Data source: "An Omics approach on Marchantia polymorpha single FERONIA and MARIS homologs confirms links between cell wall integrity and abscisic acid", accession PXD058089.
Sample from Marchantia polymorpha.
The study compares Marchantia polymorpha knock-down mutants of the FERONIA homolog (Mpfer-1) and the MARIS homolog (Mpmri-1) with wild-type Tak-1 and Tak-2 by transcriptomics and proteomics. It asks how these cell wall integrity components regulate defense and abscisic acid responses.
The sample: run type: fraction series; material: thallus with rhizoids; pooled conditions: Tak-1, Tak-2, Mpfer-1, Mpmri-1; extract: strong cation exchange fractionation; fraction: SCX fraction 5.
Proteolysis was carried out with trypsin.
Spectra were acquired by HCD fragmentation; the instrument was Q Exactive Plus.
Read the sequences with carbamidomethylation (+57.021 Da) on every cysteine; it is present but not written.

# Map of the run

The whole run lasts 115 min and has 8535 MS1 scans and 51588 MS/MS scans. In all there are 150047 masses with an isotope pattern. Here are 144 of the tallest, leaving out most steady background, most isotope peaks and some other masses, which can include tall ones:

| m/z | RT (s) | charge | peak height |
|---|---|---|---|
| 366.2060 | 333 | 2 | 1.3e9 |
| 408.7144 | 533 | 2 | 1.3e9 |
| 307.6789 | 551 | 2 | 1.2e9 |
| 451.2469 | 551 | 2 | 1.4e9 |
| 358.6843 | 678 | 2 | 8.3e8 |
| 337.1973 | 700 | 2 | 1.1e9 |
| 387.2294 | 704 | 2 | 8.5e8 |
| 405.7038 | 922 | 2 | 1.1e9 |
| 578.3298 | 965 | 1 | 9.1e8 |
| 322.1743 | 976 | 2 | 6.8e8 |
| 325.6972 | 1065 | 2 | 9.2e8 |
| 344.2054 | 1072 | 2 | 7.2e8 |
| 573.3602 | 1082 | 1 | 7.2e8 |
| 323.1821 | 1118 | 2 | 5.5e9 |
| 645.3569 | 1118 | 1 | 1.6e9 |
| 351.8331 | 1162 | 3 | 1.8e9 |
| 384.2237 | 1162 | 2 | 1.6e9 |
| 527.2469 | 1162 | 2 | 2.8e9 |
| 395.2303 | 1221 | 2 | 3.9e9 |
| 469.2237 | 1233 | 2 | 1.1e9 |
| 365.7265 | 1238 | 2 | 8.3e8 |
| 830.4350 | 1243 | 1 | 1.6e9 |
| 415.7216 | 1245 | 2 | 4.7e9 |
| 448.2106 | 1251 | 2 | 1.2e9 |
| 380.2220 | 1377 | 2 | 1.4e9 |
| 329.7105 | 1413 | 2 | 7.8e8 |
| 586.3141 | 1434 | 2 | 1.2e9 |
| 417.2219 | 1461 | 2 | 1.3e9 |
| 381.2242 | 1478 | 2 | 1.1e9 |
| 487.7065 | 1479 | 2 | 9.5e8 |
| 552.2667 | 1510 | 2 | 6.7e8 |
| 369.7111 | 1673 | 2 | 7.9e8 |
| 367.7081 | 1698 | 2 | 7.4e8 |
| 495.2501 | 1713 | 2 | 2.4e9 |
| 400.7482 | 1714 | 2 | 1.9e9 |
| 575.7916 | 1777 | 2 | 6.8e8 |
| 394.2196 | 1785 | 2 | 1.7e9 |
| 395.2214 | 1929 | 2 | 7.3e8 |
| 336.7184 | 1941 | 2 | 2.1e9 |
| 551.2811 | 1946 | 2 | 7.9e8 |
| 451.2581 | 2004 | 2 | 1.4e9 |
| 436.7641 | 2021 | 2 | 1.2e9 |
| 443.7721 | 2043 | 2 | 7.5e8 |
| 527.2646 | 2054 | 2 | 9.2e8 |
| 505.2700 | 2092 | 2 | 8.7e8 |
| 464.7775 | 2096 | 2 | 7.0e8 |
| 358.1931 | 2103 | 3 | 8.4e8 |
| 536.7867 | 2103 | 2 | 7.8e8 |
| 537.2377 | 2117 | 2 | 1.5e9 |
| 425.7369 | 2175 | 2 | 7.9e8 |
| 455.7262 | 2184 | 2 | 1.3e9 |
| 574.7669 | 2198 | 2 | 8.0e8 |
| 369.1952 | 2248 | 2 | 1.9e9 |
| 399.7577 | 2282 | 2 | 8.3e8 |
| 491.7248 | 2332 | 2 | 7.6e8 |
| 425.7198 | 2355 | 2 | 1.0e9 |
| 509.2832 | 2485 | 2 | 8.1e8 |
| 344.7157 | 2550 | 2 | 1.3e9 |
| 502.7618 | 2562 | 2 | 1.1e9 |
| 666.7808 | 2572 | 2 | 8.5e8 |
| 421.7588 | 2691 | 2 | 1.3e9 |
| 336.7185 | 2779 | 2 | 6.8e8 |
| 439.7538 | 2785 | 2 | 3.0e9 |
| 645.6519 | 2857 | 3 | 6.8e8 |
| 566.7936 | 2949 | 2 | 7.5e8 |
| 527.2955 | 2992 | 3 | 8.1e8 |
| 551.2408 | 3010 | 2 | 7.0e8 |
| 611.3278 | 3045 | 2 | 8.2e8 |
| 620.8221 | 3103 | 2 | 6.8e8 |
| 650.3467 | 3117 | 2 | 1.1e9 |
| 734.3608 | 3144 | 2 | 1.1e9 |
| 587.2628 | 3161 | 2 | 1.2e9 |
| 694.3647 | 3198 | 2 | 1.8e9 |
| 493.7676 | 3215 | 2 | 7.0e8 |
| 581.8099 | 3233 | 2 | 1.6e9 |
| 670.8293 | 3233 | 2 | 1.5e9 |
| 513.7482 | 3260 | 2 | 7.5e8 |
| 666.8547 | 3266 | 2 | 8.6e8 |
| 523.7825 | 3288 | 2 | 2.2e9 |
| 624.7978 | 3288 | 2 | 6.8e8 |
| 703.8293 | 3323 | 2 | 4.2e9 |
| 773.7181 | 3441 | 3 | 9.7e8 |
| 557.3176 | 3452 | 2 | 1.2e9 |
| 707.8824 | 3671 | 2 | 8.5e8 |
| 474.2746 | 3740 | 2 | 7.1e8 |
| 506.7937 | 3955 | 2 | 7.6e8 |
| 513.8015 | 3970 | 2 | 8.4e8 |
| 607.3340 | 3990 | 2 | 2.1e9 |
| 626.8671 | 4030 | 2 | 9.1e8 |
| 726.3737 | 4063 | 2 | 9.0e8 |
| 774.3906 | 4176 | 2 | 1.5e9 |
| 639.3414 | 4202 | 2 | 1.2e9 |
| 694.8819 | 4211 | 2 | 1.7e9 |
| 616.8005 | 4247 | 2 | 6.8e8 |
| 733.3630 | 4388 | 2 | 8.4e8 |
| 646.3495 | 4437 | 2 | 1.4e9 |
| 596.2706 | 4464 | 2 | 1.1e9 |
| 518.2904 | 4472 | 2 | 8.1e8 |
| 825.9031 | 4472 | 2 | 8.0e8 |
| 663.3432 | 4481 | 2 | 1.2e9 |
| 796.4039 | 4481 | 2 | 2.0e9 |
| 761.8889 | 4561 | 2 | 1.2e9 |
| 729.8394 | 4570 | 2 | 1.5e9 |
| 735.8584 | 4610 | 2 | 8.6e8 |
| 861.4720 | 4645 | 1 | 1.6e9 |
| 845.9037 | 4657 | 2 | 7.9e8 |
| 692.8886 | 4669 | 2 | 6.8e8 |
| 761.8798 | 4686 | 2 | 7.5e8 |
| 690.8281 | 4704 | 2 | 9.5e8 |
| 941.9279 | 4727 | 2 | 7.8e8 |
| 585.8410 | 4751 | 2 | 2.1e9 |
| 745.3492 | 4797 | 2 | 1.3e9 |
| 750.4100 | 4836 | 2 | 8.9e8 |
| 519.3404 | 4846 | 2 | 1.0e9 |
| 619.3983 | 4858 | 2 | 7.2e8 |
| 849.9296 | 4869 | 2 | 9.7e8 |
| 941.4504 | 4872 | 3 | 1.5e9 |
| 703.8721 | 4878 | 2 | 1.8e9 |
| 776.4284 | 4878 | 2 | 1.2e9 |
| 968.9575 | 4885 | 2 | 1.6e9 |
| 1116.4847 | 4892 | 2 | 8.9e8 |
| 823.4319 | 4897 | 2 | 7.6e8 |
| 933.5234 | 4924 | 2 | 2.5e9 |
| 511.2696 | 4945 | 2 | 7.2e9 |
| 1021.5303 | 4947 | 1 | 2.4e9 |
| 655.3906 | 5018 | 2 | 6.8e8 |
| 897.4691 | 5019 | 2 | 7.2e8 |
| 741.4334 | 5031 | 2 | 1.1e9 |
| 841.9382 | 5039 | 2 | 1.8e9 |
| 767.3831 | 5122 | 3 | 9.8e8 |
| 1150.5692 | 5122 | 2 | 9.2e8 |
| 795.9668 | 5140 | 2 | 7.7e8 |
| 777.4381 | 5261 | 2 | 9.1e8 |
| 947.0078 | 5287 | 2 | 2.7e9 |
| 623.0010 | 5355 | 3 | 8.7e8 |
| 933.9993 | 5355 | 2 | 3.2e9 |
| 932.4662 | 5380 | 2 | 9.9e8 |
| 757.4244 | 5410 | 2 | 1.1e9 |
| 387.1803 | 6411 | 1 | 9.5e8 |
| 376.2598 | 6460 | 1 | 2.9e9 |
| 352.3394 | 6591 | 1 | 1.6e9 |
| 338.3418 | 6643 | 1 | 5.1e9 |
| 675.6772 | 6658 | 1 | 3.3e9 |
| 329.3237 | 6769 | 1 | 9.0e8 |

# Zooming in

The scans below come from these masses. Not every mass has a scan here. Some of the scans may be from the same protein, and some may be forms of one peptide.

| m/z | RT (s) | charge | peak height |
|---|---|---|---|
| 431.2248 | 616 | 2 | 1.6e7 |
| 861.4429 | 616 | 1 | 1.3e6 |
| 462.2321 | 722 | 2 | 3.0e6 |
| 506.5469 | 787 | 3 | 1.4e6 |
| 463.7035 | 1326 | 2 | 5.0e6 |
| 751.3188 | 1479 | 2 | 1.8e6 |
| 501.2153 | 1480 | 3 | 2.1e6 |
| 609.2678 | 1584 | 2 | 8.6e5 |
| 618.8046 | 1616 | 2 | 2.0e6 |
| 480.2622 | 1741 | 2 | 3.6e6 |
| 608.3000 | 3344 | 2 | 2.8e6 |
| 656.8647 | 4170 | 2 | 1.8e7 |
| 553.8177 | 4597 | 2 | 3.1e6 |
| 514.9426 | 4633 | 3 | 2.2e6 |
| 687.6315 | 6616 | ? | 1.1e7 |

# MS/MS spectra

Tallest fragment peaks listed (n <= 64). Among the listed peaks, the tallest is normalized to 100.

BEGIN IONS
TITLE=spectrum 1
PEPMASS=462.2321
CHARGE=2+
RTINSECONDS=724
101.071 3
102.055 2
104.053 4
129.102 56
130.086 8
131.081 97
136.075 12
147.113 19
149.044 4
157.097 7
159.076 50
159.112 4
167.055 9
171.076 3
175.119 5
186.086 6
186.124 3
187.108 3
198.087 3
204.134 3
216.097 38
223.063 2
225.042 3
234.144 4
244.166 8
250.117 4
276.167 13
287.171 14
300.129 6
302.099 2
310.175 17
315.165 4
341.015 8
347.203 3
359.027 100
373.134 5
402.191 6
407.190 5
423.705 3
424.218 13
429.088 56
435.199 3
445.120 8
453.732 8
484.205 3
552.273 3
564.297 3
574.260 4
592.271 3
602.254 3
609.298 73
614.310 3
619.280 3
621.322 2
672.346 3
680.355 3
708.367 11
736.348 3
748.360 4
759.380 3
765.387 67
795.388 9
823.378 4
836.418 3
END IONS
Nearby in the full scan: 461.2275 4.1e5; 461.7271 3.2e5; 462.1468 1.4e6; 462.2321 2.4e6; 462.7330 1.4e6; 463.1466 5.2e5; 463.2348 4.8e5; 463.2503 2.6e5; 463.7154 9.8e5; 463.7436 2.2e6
Ranking:
  SAGVGQNYK, secure
Source protein: Superoxide dismutase copper chaperone (AXG93_1670s1050, A0A176WEE0)
Matched peaks: 101.071 immonium Q, 129.102 y(1)-H2O, 130.086 y(1)-NH3, 131.081 a(2), 136.075 immonium Y, 147.113 y(1), 157.097 int(GV), 159.076 b(2), 186.086 int(GQ), 198.087 b(3)-H2O, 216.097 b(3), 287.171 a(4), 300.129 int(GQN), 310.175 y(2), 315.165 b(4), 407.190 y(3)-NH3, 424.218 y(3), 552.273 y(4), 592.271 y(5)-NH3, 609.298 y(5), 708.367 y(6), 748.360 y(7)-NH3, 765.387 y(7), 836.418 y(8)

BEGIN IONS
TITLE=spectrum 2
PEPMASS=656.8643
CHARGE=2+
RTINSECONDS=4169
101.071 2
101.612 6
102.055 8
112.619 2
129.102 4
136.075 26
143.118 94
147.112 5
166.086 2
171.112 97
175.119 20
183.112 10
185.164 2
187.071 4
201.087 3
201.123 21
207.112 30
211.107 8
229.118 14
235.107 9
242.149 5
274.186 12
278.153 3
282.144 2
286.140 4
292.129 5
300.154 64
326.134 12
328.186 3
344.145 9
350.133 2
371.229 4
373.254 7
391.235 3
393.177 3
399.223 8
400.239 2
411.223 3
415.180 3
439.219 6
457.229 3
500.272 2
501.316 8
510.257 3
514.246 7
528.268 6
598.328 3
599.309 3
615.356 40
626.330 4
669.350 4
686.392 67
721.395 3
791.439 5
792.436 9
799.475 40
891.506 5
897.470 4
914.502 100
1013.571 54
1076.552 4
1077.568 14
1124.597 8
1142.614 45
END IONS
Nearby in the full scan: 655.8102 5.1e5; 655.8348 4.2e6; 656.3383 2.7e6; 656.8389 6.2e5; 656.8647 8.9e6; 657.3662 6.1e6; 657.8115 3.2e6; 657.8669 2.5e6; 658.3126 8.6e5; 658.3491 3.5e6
Ranking:
  AVEVDLANQVVR, secure
Source protein: Superoxide dismutase copper chaperone (AXG93_1670s1050, A0A176WEE0)
Matched peaks: 101.071 immonium Q, 102.055 immonium E, 143.118 a(2), 171.112 b(2), 175.119 y(1), 201.123 int(VE-CO), 211.107 int(VE-H2O), 229.118 int(VE), 274.186 y(2), 282.144 b(3)-H2O, 300.154 b(3), 326.134 int(EVD-H2O), 328.186 int(VEV), 344.145 int(EVD), 371.229 a(4), 373.254 y(3), 399.223 b(4), 400.239 y(7)^2+, 457.229 int(EVDL), 501.316 y(4), 514.246 b(5), 598.328 y(5)-NH3, 615.356 y(5), 686.392 y(6), 799.475 y(7), 897.470 y(8)-NH3, 914.502 y(8), 1013.571 y(9), 1124.597 y(10)-H2O, 1142.614 y(10)

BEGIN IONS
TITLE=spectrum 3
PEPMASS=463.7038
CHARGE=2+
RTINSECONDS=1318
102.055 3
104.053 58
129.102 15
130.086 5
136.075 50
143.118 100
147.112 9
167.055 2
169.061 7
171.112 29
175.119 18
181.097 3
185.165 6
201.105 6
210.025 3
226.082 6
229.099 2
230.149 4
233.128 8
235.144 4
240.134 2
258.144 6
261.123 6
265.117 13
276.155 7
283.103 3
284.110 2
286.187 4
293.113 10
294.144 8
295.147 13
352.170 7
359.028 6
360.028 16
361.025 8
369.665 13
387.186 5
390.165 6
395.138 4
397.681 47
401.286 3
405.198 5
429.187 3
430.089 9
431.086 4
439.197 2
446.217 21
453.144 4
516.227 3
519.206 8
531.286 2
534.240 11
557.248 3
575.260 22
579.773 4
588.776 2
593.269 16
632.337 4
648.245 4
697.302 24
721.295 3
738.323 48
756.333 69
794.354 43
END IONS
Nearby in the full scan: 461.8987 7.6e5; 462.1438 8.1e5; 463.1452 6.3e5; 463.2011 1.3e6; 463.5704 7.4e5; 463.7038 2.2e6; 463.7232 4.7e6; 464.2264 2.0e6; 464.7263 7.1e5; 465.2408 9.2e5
Ranking:
  MPYEEEK isolated at M+1, secure
Source protein: Uncharacterized protein (AXG93_2423s1340, A0A176VRA8)
Matched peaks: 102.055 immonium E, 104.053 immonium M, 129.102 y(1)-H2O, 130.086 y(1)-NH3, 136.075 immonium Y, 147.112 y(1), 201.105 a(2), 229.099 b(2), 258.144 y(2)-H2O, 276.155 y(2), 387.186 y(3)-H2O, 390.165 int(PYE), 397.681 y(6)^2+, 405.198 y(3), 516.227 y(4)-H2O, 519.206 int(PYEE), 534.240 y(4), 648.245 int(PYEEE), 697.302 y(5), 794.354 y(6)

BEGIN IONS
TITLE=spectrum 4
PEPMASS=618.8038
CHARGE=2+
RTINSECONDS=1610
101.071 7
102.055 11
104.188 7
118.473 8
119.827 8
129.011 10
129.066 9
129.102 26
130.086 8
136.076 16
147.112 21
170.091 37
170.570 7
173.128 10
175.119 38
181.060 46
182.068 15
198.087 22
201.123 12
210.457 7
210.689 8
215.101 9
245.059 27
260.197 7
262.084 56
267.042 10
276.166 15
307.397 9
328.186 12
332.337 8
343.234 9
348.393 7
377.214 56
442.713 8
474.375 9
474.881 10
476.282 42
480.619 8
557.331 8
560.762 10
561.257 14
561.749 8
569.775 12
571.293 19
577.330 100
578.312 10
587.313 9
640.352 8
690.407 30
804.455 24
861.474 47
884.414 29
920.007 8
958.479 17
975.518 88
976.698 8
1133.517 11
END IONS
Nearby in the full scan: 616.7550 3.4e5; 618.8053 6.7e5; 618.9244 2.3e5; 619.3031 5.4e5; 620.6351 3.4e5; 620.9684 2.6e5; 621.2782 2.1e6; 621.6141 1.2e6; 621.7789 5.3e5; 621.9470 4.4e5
Ranking:
  NM(ox)NGNITVTTR, secure
Source protein: Acyl-[acyl-carrier-protein] hydrolase (AXG93_4284s1070, A0A176VS64)
Matched peaks: 173.128 int(TV-CO), 175.119 y(1), 198.087 b(2)-CH4SO, 201.123 int(TV), 245.059 b(2)-NH3, 262.084 b(2), 276.166 y(2), 377.214 y(3), 476.282 y(4), 577.330 y(5), 690.407 y(6), 804.455 y(7), 861.474 y(8), 975.518 y(9)

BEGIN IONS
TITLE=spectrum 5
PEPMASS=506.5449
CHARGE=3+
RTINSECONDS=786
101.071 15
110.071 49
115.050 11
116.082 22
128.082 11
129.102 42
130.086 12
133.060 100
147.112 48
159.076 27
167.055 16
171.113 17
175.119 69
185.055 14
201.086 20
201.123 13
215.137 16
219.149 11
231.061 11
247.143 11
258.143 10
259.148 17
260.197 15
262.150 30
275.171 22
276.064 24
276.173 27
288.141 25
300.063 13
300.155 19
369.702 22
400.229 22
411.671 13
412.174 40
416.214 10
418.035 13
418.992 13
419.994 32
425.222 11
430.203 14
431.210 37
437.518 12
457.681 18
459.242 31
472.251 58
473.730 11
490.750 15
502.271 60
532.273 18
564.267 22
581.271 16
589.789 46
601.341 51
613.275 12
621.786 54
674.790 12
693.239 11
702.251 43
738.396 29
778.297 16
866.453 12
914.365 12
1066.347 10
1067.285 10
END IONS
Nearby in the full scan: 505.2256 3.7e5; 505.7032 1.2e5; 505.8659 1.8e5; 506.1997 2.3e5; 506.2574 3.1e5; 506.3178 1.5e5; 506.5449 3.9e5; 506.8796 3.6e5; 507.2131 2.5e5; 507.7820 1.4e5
Ranking:
  DCDM(ox)NQHVNNVR, secure
Source protein: Acyl-[acyl-carrier-protein] hydrolase (AXG93_4284s1070, A0A176VS64)
Matched peaks: 101.071 immonium Q, 110.071 immonium H, 175.119 y(1), 276.064 b(2), 369.702 y(6)^2+, 425.222 y(7)-NH3^2+, 490.750 y(8)^2+, 502.271 y(4), 532.273 y(9)-CH4SO^2+, 564.267 y(9)^2+, 601.341 y(5), 613.275 y(10)-NH3^2+, 621.786 y(10)^2+, 738.396 y(6), 866.453 y(7)

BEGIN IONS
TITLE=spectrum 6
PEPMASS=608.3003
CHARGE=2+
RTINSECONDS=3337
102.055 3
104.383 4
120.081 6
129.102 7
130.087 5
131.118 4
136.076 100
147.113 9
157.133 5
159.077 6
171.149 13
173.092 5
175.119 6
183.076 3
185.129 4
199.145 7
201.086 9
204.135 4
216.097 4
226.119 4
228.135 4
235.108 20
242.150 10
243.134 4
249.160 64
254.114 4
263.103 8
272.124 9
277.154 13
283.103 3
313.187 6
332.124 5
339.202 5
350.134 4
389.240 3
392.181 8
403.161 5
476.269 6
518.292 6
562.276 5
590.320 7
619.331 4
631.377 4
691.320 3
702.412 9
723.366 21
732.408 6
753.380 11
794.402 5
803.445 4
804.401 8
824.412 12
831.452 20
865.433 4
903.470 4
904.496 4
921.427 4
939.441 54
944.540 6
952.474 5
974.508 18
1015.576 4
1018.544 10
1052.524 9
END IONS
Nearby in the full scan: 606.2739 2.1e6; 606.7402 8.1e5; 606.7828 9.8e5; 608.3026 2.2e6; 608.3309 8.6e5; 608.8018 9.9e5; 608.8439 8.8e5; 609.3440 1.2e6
Ranking:
  YLDAYNSLEK, secure
Source protein: PCI domain-containing protein (Mp_1g04560, A0AAF6ALH5)
Matched peaks: 102.055 immonium E, 129.102 y(1)-H2O, 130.087 y(1)-NH3, 136.076 immonium Y, 147.113 y(1), 235.108 int(AY), 243.134 int(LE), 249.160 a(2), 277.154 b(2), 350.134 int(DAY), 389.240 y(3), 392.181 b(3), 476.269 y(4), 590.320 y(5), 753.380 y(6), 824.412 y(7), 921.427 y(8)-H2O, 939.441 y(8), 1052.524 y(9)
Probable second peptide in the scan: EAAIEAINTVGK/2 at m/z 608.33, with 201.086 b(2), 204.135 y(2), 272.124 b(3), 518.292 y(5), 631.377 y(6), 702.412 y(7), 831.452 y(8), 944.540 y(9), 1015.576 y(10)

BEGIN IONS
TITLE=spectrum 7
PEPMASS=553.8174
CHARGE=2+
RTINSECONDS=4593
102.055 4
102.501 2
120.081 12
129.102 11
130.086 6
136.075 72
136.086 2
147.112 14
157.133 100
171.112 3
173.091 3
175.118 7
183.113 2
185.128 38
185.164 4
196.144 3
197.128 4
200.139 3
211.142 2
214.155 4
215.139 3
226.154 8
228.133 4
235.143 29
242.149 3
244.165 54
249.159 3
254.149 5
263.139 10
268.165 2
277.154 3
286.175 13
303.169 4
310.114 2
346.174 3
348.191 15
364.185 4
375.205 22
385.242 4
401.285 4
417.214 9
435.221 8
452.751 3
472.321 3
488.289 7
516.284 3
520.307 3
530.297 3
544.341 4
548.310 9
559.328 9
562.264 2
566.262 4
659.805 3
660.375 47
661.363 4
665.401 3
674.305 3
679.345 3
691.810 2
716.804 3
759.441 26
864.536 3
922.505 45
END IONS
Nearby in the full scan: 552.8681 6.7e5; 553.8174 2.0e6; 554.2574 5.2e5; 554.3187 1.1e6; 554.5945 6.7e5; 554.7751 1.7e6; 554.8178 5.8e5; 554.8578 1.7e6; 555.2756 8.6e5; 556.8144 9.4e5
Ranking:
  AIYVTAIMPK, secure
Source protein: AB hydrolase-1 domain-containing protein (AXG93_1838s1030, A0A176WGQ5)
Matched peaks: 129.102 y(1)-H2O, 130.086 y(1)-NH3, 136.075 immonium Y, 147.112 y(1), 157.133 a(2), 173.091 int(TA), 185.128 b(2), 226.154 y(2)-H2O, 235.143 int(YV-CO), 244.165 y(2), 249.159 int(IY-CO), 263.139 int(YV), 268.165 int(TAI-H2O), 277.154 int(IY), 286.175 int(TAI), 346.174 int(YVT-H2O), 348.191 b(3), 364.185 int(YVT), 375.205 y(3), 385.242 int(VTAI), 417.214 int(TAIM), 435.221 int(YVTA), 452.751 y(8)-H2O^2+, 488.289 y(4), 530.297 b(5)-H2O, 548.310 b(5), 559.328 y(5), 660.375 y(6), 759.441 y(7), 922.505 y(8)

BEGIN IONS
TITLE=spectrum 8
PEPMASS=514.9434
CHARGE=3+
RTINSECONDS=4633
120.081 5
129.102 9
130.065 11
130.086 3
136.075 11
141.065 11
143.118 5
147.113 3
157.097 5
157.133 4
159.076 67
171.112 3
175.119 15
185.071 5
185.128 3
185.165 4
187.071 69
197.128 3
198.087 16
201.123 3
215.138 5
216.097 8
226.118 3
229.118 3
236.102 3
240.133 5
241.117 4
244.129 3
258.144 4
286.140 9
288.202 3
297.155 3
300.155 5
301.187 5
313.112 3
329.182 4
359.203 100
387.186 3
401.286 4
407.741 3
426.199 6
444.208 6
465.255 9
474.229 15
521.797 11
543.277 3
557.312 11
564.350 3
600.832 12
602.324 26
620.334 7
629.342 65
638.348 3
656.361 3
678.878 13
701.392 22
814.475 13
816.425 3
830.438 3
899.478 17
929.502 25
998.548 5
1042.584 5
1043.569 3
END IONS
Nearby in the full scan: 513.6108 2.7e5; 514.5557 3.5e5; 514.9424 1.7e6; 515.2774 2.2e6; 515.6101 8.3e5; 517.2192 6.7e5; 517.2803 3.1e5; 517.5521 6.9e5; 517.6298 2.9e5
Ranking:
  DAVGSALDLVKDPSR, secure
Source protein: PCI domain-containing protein (Mp_1g04560, A0AAF6ALH5)
Matched peaks: 129.102 int(VG-CO), 143.118 int(AV-CO), 157.097 int(VG), 157.133 int(AL-CO), 159.076 a(2), 171.112 int(AV), 175.119 y(1), 185.128 int(AL), 187.071 b(2), 198.087 int(GSA-H2O), 201.123 int(LD-CO), 216.097 int(GSA), 229.118 int(LD), 244.129 int(KD), 258.144 a(3), 286.140 b(3), 300.155 int(ALD), 329.182 int(GSAL), 359.203 y(3), 387.186 int(SALD), 407.741 y(7)^2+, 465.255 y(8)^2+, 474.229 y(4), 521.797 y(9)^2+, 557.312 y(10)^2+, 600.832 y(11)^2+, 602.324 y(5), 620.334 y(12)-H2O^2+, 629.342 y(12)^2+, 678.878 y(13)^2+, 701.392 y(6), 814.475 y(7), 929.502 y(8), 1042.584 y(9)

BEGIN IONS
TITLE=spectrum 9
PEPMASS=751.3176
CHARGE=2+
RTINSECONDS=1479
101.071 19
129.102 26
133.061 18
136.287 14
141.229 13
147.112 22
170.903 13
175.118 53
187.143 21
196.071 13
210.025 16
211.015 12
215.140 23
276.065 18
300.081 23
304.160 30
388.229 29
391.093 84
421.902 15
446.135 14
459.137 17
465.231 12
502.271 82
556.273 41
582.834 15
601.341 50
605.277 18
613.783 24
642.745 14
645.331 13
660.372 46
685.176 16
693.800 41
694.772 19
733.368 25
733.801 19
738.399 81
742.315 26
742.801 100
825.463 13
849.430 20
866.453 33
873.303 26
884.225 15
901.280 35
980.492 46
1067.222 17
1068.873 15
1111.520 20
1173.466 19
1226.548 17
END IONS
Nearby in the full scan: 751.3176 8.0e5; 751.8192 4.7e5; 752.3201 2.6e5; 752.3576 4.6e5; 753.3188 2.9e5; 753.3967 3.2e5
Relative to scan 5, this peptide measures about 15.99 Da lighter. Shared peaks include that scan's b(2), y(1), y(4), y(5), y(6) and y(7). Moved by the same mass, divided by the ion's charge: that scan's y(9)^2+ to 556.273, y(10)^2+ to 613.783.
Ranking:
  DCDMNQHVNNVR, secure
Source protein: Acyl-[acyl-carrier-protein] hydrolase (AXG93_4284s1070, A0A176VS64)
Matched peaks: 101.071 immonium Q, 175.118 y(1), 276.065 b(2), 388.229 y(3), 391.093 b(3), 502.271 y(4), 556.273 y(9)^2+, 601.341 y(5), 605.277 y(10)-NH3^2+, 613.783 y(10)^2+, 693.800 y(11)^2+, 738.399 y(6), 742.315 parent-H2O^2+, 742.801 parent-NH3^2+, 849.430 y(7)-NH3, 866.453 y(7), 901.280 b(7), 980.492 y(8), 1226.548 y(10)

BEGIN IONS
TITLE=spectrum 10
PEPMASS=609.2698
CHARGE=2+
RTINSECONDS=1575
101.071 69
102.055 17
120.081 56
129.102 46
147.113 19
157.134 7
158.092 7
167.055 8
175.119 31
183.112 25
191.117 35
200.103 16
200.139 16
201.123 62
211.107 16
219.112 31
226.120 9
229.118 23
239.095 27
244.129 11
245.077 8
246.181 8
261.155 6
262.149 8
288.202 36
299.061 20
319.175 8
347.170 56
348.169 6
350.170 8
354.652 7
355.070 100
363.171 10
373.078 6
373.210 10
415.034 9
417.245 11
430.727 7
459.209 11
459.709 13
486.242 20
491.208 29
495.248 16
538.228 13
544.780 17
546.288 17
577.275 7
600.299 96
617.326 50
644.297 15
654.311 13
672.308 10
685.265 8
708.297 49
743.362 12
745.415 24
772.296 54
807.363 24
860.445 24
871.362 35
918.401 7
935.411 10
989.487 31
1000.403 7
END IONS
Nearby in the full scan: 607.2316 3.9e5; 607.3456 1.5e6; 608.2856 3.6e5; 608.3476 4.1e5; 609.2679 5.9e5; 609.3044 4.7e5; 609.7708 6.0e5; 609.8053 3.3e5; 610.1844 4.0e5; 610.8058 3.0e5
Ranking:
  FAQVSM(ox)EM(ox)SR, secure
Source protein: Superoxide dismutase copper chaperone (AXG93_1670s1050, A0A176WEE0)
Matched peaks: 101.071 immonium Q, 102.055 immonium E, 120.081 immonium F, 158.092 y(1)-NH3, 175.119 y(1), 191.117 a(2), 219.112 b(2), 262.149 y(2), 319.175 a(3), 347.170 b(3), 491.208 y(8)-H2O^2+, 538.228 y(4), 685.265 y(5), 708.297 y(6)-CH4SO, 772.296 y(6), 807.363 y(7)-CH4SO, 871.362 y(7)

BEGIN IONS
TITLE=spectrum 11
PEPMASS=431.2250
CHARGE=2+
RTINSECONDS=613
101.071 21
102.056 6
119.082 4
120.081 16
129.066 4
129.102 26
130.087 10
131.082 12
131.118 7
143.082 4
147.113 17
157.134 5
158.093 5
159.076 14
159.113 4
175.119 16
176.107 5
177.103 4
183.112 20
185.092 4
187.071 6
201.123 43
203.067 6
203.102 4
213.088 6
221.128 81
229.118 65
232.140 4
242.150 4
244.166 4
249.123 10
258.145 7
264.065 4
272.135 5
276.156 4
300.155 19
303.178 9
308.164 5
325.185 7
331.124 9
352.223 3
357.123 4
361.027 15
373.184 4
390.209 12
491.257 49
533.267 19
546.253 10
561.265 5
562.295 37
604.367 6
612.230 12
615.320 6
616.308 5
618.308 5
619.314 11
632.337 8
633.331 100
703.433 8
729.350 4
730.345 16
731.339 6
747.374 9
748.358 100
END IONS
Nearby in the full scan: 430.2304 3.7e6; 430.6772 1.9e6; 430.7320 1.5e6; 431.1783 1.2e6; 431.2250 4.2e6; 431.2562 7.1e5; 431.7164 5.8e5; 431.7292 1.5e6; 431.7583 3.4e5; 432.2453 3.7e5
Ranking:
  IDAATTNR, secure
Source protein: Uncharacterized protein (AXG93_2423s1340, A0A176VRA8)
Matched peaks: 143.082 int(AA), 158.093 y(1)-NH3, 159.076 int(DA-CO), 175.119 y(1), 185.092 int(TT-H2O), 187.071 int(DA), 201.123 a(2), 203.102 int(TT), 229.118 b(2), 272.135 y(2)-NH3, 300.155 b(3), 308.164 y(6)-H2O^2+, 373.184 y(3)-NH3, 390.209 y(3), 491.257 y(4), 562.295 y(5), 615.320 y(6)-H2O, 616.308 y(6)-NH3, 633.331 y(6), 730.345 y(7)-H2O, 731.339 y(7)-NH3, 748.358 y(7)

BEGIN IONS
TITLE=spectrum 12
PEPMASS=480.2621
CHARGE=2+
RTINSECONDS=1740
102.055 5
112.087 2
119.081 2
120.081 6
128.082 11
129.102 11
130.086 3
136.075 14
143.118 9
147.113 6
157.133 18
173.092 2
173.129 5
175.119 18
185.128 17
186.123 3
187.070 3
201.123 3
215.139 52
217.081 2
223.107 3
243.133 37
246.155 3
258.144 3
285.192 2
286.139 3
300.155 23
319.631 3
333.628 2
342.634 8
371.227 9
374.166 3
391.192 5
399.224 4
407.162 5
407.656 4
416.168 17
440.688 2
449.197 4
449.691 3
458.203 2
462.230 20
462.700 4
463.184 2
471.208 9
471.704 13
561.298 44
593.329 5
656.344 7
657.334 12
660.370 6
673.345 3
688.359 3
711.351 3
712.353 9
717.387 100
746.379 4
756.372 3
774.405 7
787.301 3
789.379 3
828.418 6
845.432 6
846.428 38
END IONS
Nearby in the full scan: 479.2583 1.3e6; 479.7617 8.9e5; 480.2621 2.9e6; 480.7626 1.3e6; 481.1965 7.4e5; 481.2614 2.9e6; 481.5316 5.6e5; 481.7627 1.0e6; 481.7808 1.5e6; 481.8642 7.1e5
Ranking:
  IEGVVASER, secure
Source protein: Acyl-[acyl-carrier-protein] hydrolase (AXG93_4284s1070, A0A176VS64)
Matched peaks: 102.055 immonium E, 112.087 immonium R-NH3, 175.119 y(1), 187.070 int(EG), 215.139 a(2), 217.081 int(SE), 223.107 y(4)-NH3^2+, 243.133 b(2), 258.144 int(VAS), 286.139 int(EGV), 300.155 b(3), 371.227 a(4), 374.166 y(3)-NH3, 391.192 y(3), 399.224 b(4), 462.230 y(4), 561.298 y(5), 660.370 y(6), 717.387 y(7), 828.418 y(8)-H2O, 846.428 y(8)

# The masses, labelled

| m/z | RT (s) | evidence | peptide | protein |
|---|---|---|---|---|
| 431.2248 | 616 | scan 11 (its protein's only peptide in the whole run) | IDAATTNR | Uncharacterized protein (A0A176VRA8) (rests on one peptide) |
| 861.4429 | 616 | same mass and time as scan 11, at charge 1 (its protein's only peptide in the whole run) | IDAATTNR | Uncharacterized protein (A0A176VRA8) (rests on one peptide) |
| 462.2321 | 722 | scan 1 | SAGVGQNYK | Superoxide dismutase copper chaperone (A0A176WEE0) |
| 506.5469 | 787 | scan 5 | DCDM(ox)NQHVNNVR | Acyl-[acyl-carrier-protein] hydrolase (A0A176VS64) |
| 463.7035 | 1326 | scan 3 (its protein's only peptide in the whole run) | MPYEEEK isolated at M+1 | Uncharacterized protein (A0A176VRA8) (rests on one peptide) |
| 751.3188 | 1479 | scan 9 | DCDMNQHVNNVR | Acyl-[acyl-carrier-protein] hydrolase (A0A176VS64) |
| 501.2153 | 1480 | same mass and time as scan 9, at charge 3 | DCDMNQHVNNVR | Acyl-[acyl-carrier-protein] hydrolase (A0A176VS64) |
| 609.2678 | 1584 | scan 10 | FAQVSM(ox)EM(ox)SR | Superoxide dismutase copper chaperone (A0A176WEE0) |
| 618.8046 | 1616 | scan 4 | NM(ox)NGNITVTTR | Acyl-[acyl-carrier-protein] hydrolase (A0A176VS64) |
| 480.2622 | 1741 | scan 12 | IEGVVASER | Acyl-[acyl-carrier-protein] hydrolase (A0A176VS64) |
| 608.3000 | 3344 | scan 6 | YLDAYNSLEK | PCI domain-containing protein (A0AAF6ALH5) |
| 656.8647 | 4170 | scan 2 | AVEVDLANQVVR | Superoxide dismutase copper chaperone (A0A176WEE0) |
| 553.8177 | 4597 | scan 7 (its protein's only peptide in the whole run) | AIYVTAIMPK | AB hydrolase-1 domain-containing protein (A0A176WGQ5) (rests on one peptide) |
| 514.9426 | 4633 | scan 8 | DAVGSALDLVKDPSR | PCI domain-containing protein (A0AAF6ALH5) |
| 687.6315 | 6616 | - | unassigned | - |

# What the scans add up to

- Scans 1, 2 and 10: 3 peptides of Superoxide dismutase copper chaperone (AXG93_1670s1050, A0A176WEE0). These scans cover residues 186-197, 249-258 and 361-369 of its 390 residues.
- Scans 3 and 11: 2 peptides of Uncharacterized protein (AXG93_2423s1340, A0A176VRA8). These scans cover residues 163-170 and 217-223 of its 250 residues.
- Scans 4, 5, 9 and 12: 3 peptides of Acyl-[acyl-carrier-protein] hydrolase (AXG93_4284s1070, A0A176VS64). These scans cover residues 138-148 and 255-275 of its 352 residues.
- Scans 6 and 8: 2 peptides of PCI domain-containing protein (Mp_1g04560, A0AAF6ALH5). These scans cover residues 44-58 and 88-97 of its 410 residues.